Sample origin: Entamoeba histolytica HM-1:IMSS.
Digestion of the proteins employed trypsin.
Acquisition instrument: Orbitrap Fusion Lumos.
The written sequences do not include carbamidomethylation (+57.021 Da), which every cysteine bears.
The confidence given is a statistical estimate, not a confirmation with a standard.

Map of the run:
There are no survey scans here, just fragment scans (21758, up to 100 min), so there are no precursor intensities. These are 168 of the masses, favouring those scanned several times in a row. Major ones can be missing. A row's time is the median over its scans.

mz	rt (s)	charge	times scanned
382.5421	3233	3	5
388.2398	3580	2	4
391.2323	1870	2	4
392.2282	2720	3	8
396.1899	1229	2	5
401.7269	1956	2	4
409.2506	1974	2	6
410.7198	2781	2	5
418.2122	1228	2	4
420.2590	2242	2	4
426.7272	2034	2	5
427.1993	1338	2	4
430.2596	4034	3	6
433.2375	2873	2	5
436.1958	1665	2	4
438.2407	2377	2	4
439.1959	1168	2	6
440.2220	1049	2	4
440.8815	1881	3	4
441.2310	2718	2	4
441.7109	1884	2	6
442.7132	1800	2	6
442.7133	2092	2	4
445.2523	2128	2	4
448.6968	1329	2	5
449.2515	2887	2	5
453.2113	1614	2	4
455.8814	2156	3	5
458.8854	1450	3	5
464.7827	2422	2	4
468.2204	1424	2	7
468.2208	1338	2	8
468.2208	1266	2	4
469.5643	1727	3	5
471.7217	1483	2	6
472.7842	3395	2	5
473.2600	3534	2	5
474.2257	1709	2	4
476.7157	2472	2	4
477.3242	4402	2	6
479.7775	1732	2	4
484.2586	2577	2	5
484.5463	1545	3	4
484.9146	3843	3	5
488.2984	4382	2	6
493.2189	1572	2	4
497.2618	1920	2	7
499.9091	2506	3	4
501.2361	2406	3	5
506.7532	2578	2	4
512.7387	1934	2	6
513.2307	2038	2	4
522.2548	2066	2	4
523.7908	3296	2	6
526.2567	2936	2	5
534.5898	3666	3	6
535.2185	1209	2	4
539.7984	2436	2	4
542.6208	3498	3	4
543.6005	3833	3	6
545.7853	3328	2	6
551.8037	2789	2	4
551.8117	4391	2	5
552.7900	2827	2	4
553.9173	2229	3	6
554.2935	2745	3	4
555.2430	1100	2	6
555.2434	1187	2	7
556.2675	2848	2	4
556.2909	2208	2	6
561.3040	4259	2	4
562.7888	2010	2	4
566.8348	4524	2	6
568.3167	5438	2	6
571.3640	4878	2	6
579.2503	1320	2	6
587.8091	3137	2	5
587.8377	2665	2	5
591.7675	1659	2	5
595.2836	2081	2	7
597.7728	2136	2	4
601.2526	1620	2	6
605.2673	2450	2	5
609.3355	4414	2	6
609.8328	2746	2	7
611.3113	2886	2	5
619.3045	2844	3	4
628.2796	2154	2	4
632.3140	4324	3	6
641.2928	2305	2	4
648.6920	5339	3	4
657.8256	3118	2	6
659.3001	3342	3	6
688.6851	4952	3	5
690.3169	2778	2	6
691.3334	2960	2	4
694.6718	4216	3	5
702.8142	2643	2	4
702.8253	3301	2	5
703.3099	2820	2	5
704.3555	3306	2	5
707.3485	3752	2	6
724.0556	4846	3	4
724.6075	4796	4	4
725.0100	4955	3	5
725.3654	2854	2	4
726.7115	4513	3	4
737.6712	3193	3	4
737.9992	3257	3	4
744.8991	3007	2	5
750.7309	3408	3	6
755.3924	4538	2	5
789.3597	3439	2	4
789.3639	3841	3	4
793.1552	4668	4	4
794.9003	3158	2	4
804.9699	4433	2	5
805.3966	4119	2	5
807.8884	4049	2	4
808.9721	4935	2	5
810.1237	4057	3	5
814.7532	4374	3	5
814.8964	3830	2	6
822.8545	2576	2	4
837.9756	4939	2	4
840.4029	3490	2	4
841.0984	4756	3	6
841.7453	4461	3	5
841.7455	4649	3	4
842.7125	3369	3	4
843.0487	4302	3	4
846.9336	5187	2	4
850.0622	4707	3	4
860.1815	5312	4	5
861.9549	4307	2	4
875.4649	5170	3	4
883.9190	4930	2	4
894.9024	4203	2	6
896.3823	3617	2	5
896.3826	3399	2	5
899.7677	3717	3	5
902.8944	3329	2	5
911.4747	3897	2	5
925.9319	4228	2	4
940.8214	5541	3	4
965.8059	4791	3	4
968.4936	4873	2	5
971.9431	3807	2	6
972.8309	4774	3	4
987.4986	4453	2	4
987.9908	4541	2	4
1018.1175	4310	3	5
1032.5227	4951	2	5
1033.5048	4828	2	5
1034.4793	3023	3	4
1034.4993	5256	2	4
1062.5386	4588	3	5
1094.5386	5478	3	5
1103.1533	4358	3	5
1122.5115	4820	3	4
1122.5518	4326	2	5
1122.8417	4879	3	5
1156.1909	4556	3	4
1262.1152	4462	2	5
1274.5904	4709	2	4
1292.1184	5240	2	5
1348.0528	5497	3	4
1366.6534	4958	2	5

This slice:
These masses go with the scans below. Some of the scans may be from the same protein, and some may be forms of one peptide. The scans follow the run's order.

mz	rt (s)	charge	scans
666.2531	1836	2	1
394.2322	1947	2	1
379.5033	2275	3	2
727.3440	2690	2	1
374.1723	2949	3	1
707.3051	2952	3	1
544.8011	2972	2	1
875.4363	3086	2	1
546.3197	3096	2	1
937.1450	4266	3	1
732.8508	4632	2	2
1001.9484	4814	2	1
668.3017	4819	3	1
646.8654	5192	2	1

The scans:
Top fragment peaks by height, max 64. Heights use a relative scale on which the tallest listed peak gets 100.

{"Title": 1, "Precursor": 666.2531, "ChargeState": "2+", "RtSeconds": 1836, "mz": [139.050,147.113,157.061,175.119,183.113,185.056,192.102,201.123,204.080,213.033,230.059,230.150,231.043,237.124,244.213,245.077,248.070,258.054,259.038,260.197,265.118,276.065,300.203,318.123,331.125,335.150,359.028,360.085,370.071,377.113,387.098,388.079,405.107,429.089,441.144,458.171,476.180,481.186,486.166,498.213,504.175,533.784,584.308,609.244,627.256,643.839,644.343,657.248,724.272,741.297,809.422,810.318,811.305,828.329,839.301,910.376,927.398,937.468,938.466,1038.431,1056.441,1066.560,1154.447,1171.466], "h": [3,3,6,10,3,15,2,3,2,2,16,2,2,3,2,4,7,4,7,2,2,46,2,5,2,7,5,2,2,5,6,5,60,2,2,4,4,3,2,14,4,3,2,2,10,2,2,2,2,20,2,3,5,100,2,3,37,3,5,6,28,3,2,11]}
Matches:
  CDEVSNEYCR (confidence 99%)
Source protein: Uncharacterized protein (EHI_077530, C4M8N5)
Annotated peaks: 175.119: y1; 335.150: y2; 498.213: y3; 627.256: y4; 741.297: y5; 828.329: y6; 927.398: y7; 1056.441: y8; 1171.466: y9; 276.065: b2; 405.107: b3; 504.175: b4; 318.123: y2-NH3; 481.186: y3-NH3; 609.244: y4-H2O; 724.272: y5-NH3; 810.318: y6-H2O; 811.305: y6-NH3; 910.376: y7-NH3; 1038.431: y8-H2O; 1154.447: y9-NH3; 258.054: b2-H2O; 387.098: b3-H2O; 486.166: b4-H2O; 248.070: a2; 377.113: a3; 476.180: a4; 657.248: precursor-H2O^2; 245.077: internal DE; 331.125: internal SNE

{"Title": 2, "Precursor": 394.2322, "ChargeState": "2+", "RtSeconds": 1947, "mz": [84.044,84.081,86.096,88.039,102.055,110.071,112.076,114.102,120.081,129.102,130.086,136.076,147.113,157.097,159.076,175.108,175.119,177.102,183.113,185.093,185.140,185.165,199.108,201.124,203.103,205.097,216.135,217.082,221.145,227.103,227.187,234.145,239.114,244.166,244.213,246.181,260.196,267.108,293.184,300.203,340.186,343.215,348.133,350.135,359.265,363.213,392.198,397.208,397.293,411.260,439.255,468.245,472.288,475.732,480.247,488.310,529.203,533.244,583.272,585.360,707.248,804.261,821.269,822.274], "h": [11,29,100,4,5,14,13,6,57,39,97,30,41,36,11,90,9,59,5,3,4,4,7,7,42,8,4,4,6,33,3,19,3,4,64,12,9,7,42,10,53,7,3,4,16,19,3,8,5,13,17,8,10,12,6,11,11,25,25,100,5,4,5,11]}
Matches:
  TTPELVK (confidence 99%)
Source protein: Small ribosomal subunit protein uS10 (EHI_140170, C4M466)
Annotated peaks: 147.113: y1; 246.181: y2; 359.265: y3; 488.310: y4; 585.360: y5; 293.184: y5^2; 203.103: b2; 129.102: y1-H2O; 130.086: y1-NH3; 185.093: b2-H2O; 175.108: a2; 199.108: internal TP; 227.103: internal PE; 340.186: internal PEL; 439.255: internal PELV; 84.044: imm(E-H2O); 84.081: imm(K-NH3); 86.096: imm(L/I); 102.055: imm(E)

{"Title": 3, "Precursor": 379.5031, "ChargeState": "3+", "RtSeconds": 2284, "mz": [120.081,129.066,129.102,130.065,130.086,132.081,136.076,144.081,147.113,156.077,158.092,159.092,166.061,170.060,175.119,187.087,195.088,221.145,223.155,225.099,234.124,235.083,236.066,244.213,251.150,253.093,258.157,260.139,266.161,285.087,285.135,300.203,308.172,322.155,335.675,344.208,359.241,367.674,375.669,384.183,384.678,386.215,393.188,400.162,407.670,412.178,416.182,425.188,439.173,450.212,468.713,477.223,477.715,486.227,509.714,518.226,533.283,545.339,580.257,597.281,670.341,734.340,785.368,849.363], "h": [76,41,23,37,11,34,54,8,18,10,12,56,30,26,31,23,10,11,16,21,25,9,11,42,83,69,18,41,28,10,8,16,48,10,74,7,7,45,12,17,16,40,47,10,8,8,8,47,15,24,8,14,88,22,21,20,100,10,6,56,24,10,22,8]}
Matches:
  TWDHFQM(ox)R (confidence 98%)
Source protein: Small ribosomal subunit protein uS10 (EHI_140170, C4M466)
Annotated peaks: 175.119: y1; 322.155: y2; 450.212: y3; 597.281: y4; 734.340: y5; 367.674: y5^2; 849.363: y6; 425.188: y6^2; 518.226: y7^2; 158.092: y1-NH3; 258.157: y2-CH4SO; 386.215: y3-CH4SO; 533.283: y4-CH4SO; 580.257: y4-NH3; 670.341: y5-CH4SO; 335.675: y5-CH4SO^2; 785.368: y6-CH4SO; 393.188: y6-CH4SO^2; 416.182: y6-H2O^2; 486.227: y7-CH4SO^2; 509.714: y7-NH3^2; 260.139: a2; 400.162: internal DHF; 439.173: internal WDH; 120.081: imm(F); 159.092: imm(W)

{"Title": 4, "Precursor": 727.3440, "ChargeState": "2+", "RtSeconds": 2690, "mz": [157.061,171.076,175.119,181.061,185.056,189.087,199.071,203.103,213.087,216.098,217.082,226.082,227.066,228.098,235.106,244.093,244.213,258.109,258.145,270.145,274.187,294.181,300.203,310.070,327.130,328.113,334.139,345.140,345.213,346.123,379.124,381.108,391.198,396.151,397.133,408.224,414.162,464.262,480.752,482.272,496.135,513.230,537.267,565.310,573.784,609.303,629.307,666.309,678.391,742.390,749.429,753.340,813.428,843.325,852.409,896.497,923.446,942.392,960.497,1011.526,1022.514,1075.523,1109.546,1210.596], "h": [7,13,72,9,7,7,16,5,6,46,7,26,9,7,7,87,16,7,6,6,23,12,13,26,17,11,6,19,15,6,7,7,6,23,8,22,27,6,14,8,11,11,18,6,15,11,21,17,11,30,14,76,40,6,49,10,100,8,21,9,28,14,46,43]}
Matches:
  NETSVAVSEENFK (confidence 99%)
Source protein: Uncharacterized protein (EHI_077530, C4M8N5)
Annotated peaks: 294.181: y2; 408.224: y3; 537.267: y4; 666.309: y5; 753.340: y6; 852.409: y7; 923.446: y8; 1022.514: y9; 1109.546: y10; 1210.596: y11; 244.093: b2; 345.140: b3; 391.198: y3-NH3; 226.082: b2-H2O; 227.066: b2-NH3; 327.130: b3-H2O; 328.113: b3-NH3; 414.162: b4-H2O; 513.230: b5-H2O; 216.098: a2; 171.076: internal TS-H2O; 189.087: internal TS; 199.071: internal SE-H2O; 217.082: internal SE; 258.145: internal SVA; 346.123: internal SEE

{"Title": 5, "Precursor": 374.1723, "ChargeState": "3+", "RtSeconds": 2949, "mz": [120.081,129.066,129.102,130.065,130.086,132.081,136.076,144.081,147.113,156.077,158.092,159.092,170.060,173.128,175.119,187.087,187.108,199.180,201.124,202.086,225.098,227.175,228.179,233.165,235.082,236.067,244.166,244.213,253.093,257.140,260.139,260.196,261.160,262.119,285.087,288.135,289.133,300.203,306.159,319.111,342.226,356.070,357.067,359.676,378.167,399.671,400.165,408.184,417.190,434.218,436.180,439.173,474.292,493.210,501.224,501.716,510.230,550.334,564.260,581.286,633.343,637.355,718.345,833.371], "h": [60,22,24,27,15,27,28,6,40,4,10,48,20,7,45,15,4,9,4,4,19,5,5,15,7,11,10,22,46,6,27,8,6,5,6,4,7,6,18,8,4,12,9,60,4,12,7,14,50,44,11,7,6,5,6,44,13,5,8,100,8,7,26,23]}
Compared with scan 3, this peptide measures about 15.99 Da lighter. Recurring here: scan 3's y1. Moved by the same mass, divided by the ion's charge: scan 3's y2 to 306.159, y3 to 434.218, y4 to 581.286, y5 to 718.345, y5^2 to 359.676.
Matches:
  TWDHFQMR (confidence 99%)
Source protein: Small ribosomal subunit protein uS10 (EHI_140170, C4M466)
Annotated peaks: 175.119: y1; 306.159: y2; 434.218: y3; 581.286: y4; 718.345: y5; 359.676: y5^2; 833.371: y6; 417.190: y6^2; 510.230: y7^2; 288.135: b2; 158.092: y1-NH3; 289.133: y2-NH3; 564.260: y4-NH3; 501.224: y7-H2O^2; 501.716: y7-NH3^2; 260.139: a2; 225.098: internal DH-CO; 253.093: internal DH; 439.173: internal WDH; 120.081: imm(F); 159.092: imm(W)

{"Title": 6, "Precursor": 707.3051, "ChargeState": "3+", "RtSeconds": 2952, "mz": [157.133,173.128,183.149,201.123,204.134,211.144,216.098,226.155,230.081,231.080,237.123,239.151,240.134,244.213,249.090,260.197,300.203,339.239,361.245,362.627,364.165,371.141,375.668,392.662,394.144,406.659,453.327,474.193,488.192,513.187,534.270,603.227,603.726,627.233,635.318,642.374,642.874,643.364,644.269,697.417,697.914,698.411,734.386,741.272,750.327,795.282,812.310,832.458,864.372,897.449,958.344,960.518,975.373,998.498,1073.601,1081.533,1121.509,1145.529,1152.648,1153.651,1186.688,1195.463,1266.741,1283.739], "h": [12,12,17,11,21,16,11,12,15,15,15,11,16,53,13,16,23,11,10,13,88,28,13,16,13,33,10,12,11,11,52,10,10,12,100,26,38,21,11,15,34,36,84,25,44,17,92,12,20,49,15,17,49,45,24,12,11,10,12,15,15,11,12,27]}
Matches:
  CSHQNNAYM(ox)TYVTGICGK (confidence 99%)
Source protein: Uncharacterized protein (EHI_077530, C4M8N5)
Annotated peaks: 204.134: y2; 364.165: y3; 534.270: y5; 635.318: y6; 734.386: y7; 897.449: y8; 998.498: y9; 1145.529: y10; 513.187: b4; 627.233: b5; 741.272: b6; 371.141: b6^2; 812.310: b7; 406.659: b7^2; 975.373: b8; 488.192: b8^2; 1081.533: y10-CH4SO; 362.627: b6-NH3^2; 795.282: b7-NH3; 958.344: b8-NH3; 603.227: b10-H2O^2; 173.128: internal VT-CO; 201.123: internal VT; 231.080: internal M(ox)T-H2O; 249.090: internal M(ox)T; 603.726: b10-H2O^2 M+1

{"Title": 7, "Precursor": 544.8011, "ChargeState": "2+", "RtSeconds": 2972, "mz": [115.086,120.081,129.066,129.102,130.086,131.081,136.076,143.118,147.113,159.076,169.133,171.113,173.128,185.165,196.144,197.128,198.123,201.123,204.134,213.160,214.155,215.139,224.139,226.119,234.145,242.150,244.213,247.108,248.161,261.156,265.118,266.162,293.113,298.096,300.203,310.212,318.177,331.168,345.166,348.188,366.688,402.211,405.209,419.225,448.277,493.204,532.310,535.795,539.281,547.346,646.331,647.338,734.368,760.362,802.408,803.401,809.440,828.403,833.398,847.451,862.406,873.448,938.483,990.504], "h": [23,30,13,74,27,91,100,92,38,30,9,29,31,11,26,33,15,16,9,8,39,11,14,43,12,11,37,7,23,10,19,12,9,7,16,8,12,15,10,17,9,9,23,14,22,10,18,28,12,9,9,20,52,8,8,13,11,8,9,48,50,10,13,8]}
Matches:
  QILSDLANSK (confidence 99%)
Source protein: t-SNARE coiled-coil homology domain-containing protein (EHI_021410, A0A8U0WPX7)
Annotated peaks: 147.113: y1; 234.145: y2; 348.188: y3; 419.225: y4; 532.310: y5; 647.338: y6; 734.368: y7; 847.451: y8; 242.150: b2; 129.102: y1-H2O; 130.086: y1-NH3; 224.139: b2-H2O; 539.281: b5-H2O; 214.155: a2; 535.795: precursor-H2O^2
Further peaks fit a co-eluting peptide: SAYENKEDFVSLTK (3+, m/z 544.27): 159.076: b2; 248.161: y2; 448.277: y4; 547.346: y5; 809.440: y7; 938.483: y8

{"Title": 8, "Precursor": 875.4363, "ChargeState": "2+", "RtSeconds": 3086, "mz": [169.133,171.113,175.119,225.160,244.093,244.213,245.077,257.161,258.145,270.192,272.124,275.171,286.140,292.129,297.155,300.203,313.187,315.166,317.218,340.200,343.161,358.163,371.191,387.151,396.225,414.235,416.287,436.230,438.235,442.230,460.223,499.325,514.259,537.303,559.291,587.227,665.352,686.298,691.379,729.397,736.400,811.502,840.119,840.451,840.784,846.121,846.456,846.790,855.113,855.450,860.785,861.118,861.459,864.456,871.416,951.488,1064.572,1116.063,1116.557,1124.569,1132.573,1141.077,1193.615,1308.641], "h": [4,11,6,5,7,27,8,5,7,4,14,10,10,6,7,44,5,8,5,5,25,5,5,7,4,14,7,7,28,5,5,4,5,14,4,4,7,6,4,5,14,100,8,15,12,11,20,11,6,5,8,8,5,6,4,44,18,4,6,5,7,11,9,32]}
Matches:
  VADGVDEISQAQVYQK (confidence 99%)
Source protein: t-SNARE coiled-coil homology domain-containing protein (EHI_021410, A0A8U0WPX7)
Annotated peaks: 275.171: y2; 438.235: y3; 537.303: y4; 736.400: y6; 864.456: y7; 951.488: y8; 1064.572: y9; 1193.615: y10; 1308.641: y11; 171.113: b2; 286.140: b3; 343.161: b4; 442.230: b5; 686.298: b7; 257.161: y2-H2O; 258.145: a3; 315.166: a4; 414.235: a5; 244.093: internal ADG; 272.124: internal DGV; 358.163: internal DEI; 387.151: internal DGVD

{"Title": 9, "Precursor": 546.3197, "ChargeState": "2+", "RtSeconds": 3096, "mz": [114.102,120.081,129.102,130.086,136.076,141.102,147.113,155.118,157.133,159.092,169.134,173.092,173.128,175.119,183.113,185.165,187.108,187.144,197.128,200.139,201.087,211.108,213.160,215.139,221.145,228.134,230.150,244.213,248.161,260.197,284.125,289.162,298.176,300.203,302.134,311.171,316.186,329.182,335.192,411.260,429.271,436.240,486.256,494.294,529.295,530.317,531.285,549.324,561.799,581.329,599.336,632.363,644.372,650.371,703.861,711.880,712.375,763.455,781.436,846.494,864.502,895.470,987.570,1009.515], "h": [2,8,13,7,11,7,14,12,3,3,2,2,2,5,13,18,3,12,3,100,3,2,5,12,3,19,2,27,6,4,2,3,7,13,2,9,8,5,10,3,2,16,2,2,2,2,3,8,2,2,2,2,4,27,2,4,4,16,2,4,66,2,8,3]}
Matches:
  NITITITSTK (confidence 99%)
Source protein: Small ribosomal subunit protein uS10 (EHI_140170, C4M466)
Annotated peaks: 147.113: y1; 248.161: y2; 335.192: y3; 436.240: y4; 549.324: y5; 650.371: y6; 763.455: y7; 864.502: y8; 228.134: b2; 329.182: b3; 129.102: y1-H2O; 130.086: y1-NH3; 230.150: y2-H2O; 632.363: y6-H2O; 846.494: y8-H2O; 211.108: b2-NH3; 311.171: b3-H2O; 200.139: a2; 187.144: internal IT-CO; 197.128: internal IT-H2O; 215.139: internal IT; 298.176: internal TIT-H2O; 316.186: internal TIT; 429.271: internal ITIT
Further peaks fit a co-eluting peptide: IVAETLNNHILENR (3+, m/z 545.97): 175.119: y1; 213.160: b2; 289.162: y2; 531.285: y4; 644.372: y5; 781.436: y6; 895.470: y7; 1009.515: y8

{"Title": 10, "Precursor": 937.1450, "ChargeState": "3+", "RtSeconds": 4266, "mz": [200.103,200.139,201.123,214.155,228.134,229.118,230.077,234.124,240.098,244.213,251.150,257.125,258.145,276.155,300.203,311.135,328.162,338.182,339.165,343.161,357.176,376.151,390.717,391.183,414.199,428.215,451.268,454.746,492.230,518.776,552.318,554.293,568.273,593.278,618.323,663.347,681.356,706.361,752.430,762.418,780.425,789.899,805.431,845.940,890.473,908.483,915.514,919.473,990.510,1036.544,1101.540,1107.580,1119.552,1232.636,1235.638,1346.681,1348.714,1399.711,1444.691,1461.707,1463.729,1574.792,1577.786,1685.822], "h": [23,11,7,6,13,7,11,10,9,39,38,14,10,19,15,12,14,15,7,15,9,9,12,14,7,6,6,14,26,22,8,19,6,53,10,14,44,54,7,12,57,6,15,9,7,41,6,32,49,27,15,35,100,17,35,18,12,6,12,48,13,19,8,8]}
Matches:
  LHSLTEVQQAQIDNIEANVLTTDEK (confidence 99%)
Source protein: t-SNARE coiled-coil homology domain-containing protein (EHI_021410, A0A8U0WPX7)
Annotated peaks: 276.155: y2; 391.183: y3; 492.230: y4; 593.278: y5; 706.361: y6; 805.431: y7; 919.473: y8; 990.510: y9; 1119.552: y10; 1232.636: y11; 1346.681: y12; 1461.707: y13; 1574.792: y14; 251.150: b2; 338.182: b3; 451.268: b4; 552.318: b5; 681.356: b6; 780.425: b7; 390.717: b7^2; 908.483: b8; 454.746: b8^2; 1036.544: b9; 518.776: b9^2; 1107.580: b10; 554.293: b10^2; 1235.638: b11; 618.323: b11^2; 1348.714: b12; 1577.786: b14; 845.940: b15^2; 258.145: y2-H2O; 1101.540: y10-H2O; 1444.691: y13-NH3; 1685.822: y15-NH3; 663.347: b6-H2O; 762.418: b7-H2O; 890.473: b8-H2O; 752.430: a7; 200.103: internal QA; 200.139: internal VQ-CO; 201.123: internal SL; 228.134: internal VQ; 229.118: internal EV; 230.077: internal DN; 257.125: internal QQ; 328.162: internal QQA; 339.165: internal EVQ-H2O; 343.161: internal IDN; 357.176: internal EVQ; 414.199: internal EANV; 428.215: internal AQID

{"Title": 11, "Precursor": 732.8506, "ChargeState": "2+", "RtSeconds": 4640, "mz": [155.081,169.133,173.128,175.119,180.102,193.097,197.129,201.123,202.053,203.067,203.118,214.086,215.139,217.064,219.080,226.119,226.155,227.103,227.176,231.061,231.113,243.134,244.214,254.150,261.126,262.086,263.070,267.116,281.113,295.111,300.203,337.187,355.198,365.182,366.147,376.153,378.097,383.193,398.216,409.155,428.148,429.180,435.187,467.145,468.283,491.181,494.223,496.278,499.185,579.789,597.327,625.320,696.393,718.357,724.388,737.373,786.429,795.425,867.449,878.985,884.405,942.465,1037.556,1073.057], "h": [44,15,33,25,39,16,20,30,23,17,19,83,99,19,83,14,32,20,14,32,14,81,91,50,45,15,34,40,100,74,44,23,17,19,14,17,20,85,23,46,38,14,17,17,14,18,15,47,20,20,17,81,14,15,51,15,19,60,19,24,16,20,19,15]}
Matches:
  IEPGVELEVAM(ox)FD (confidence 99%)
Source protein: Small ribosomal subunit protein uS10 (EHI_140170, C4M466)
Annotated peaks: 281.113: y2; 428.148: y3; 499.185: y4; 243.134: b2; 496.278: b5; 625.320: b6; 867.449: b8; 1037.556: b10; 435.187: y4-CH4SO; 215.139: a2; 468.283: a5; 597.327: a6; 254.150: internal PGV; 366.147: internal AM(ox)F; 383.193: internal EPGV

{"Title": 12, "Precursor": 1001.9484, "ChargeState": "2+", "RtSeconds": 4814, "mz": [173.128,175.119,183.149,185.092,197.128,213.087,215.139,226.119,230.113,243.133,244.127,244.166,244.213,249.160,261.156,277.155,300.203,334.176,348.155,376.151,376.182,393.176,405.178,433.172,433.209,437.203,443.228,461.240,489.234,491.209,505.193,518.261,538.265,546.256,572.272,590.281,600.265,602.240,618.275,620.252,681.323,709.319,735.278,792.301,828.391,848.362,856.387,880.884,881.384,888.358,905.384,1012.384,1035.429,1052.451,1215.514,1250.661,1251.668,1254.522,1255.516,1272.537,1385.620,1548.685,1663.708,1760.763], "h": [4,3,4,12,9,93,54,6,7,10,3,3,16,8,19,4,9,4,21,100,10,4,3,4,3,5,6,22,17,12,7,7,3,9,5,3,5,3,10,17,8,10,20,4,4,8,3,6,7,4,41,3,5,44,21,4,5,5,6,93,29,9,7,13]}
Matches:
  EIPDYIGYFGLDEDDNK (confidence 99%)
Source protein: Uncharacterized protein (EHI_077530, C4M8N5)
Annotated peaks: 261.156: y2; 376.182: y3; 491.209: y4; 620.252: y5; 735.278: y6; 848.362: y7; 905.384: y8; 1052.451: y9; 1215.514: y10; 1272.537: y11; 1385.620: y12; 1548.685: y13; 1663.708: y14; 1760.763: y15; 880.884: y15^2; 243.133: b2; 618.275: b5; 244.127: y2-NH3; 602.240: y5-H2O; 888.358: y8-NH3; 1035.429: y9-NH3; 1254.522: y11-H2O; 1255.516: y11-NH3; 437.203: b4-H2O; 600.265: b5-H2O; 215.139: a2; 590.281: a5; 185.092: internal PD-CO; 213.087: internal PD; 249.160: internal YI-CO; 277.155: internal YI; 334.176: internal YIG; 376.151: internal PDY; 433.209: internal FGLD; 489.234: internal IPDY; 546.256: internal PDYIG; 709.319: internal PDYIGY; 881.384: y15^2 M+1

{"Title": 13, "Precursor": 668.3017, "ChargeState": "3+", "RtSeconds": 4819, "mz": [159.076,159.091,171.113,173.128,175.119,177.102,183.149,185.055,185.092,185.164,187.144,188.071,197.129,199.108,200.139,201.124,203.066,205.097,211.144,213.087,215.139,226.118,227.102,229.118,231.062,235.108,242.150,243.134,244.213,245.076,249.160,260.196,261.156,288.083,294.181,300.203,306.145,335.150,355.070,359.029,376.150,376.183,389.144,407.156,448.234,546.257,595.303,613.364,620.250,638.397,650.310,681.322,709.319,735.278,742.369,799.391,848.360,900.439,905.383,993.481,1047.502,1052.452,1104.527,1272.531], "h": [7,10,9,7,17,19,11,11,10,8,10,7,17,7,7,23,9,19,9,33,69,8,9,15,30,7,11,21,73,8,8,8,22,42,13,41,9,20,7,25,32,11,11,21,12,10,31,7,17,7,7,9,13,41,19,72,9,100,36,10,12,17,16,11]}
Same neutral mass as scan 12, in a different charge state and at about the same time. The peaks in common include scan 12's y2, y3, y5, y6, y7, y8, y9 and y11.
Matches:
  EIPDYIGYFGLDEDDNK (confidence 99%)
Source protein: Uncharacterized protein (EHI_077530, C4M8N5)
Annotated peaks: 261.156: y2; 376.183: y3; 620.250: y5; 735.278: y6; 848.360: y7; 905.383: y8; 1052.452: y9; 1272.531: y11; 243.134: b2; 215.139: a2; 376.150: internal PDY; 546.257: internal PDYIG; 709.319: internal PDYIGY

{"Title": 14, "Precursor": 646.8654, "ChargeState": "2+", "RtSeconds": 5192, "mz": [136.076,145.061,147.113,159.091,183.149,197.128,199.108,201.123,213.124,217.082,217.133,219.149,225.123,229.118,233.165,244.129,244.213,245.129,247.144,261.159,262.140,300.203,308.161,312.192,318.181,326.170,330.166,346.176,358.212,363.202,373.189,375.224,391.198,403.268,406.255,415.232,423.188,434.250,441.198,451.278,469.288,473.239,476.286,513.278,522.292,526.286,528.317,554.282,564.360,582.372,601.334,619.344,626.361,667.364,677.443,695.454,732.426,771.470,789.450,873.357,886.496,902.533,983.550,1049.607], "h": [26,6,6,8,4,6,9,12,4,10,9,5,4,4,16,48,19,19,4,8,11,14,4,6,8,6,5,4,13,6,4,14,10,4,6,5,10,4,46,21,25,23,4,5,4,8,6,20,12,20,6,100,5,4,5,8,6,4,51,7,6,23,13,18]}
Matches:
  SGVFLGIPFLDK (confidence 99%)
Source protein: DUF4870 domain-containing protein (EHI_010350, C4LYT2)
Annotated peaks: 147.113: y1; 262.140: y2; 375.224: y3; 522.292: y4; 619.344: y5; 732.426: y6; 789.450: y7; 902.533: y8; 1049.607: y9; 145.061: b2; 244.129: b3; 391.198: b4; 601.334: y5-H2O; 373.189: b4-H2O; 363.202: a4; 318.181: internal FLG; 358.212: internal IPF; 415.232: internal GIPF; 473.239: internal PFLD

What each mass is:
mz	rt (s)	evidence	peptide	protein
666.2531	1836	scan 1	CDEVSNEYCR	Uncharacterized protein (C4M8N5)
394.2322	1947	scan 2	TTPELVK	Small ribosomal subunit protein uS10 (C4M466)
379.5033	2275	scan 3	TWDHFQM(ox)R	Small ribosomal subunit protein uS10 (C4M466)
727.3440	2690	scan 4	NETSVAVSEENFK	Uncharacterized protein (C4M8N5)
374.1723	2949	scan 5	TWDHFQMR	Small ribosomal subunit protein uS10 (C4M466)
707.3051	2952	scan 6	CSHQNNAYM(ox)TYVTGICGK	Uncharacterized protein (C4M8N5)
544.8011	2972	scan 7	QILSDLANSK	t-SNARE coiled-coil homology domain-containing protein (A0A8U0WPX7)
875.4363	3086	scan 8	VADGVDEISQAQVYQK	t-SNARE coiled-coil homology domain-containing protein (A0A8U0WPX7)
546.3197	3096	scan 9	NITITITSTK	Small ribosomal subunit protein uS10 (C4M466)
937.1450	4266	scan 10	LHSLTEVQQAQIDNIEANVLTTDEK	t-SNARE coiled-coil homology domain-containing protein (A0A8U0WPX7)
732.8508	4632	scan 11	IEPGVELEVAM(ox)FD	Small ribosomal subunit protein uS10 (C4M466)
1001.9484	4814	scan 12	EIPDYIGYFGLDEDDNK	Uncharacterized protein (C4M8N5)
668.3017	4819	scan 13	EIPDYIGYFGLDEDDNK	Uncharacterized protein (C4M8N5)
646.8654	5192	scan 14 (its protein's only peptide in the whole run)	SGVFLGIPFLDK	DUF4870 domain-containing protein (C4LYT2) (rests on one peptide)

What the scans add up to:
- Scans 1, 4, 6, 12 and 13: 4 peptides of Uncharacterized protein (EHI_077530, C4M8N5). These scans cover residues 62-74 and 88-132 of its 206 residues.
- Scans 2, 3, 5, 9 and 11: 4 peptides of Small ribosomal subunit protein uS10 (EHI_140170, C4M466). These scans cover residues 19-28, 76-83, 93-99 and 106-118 of its 118 residues.
- Scans 7, 8 and 10: 3 peptides of t-SNARE coiled-coil homology domain-containing protein (EHI_021410, A0A8U0WPX7). These scans cover residues 7-16 and 154-194 of its 232 residues.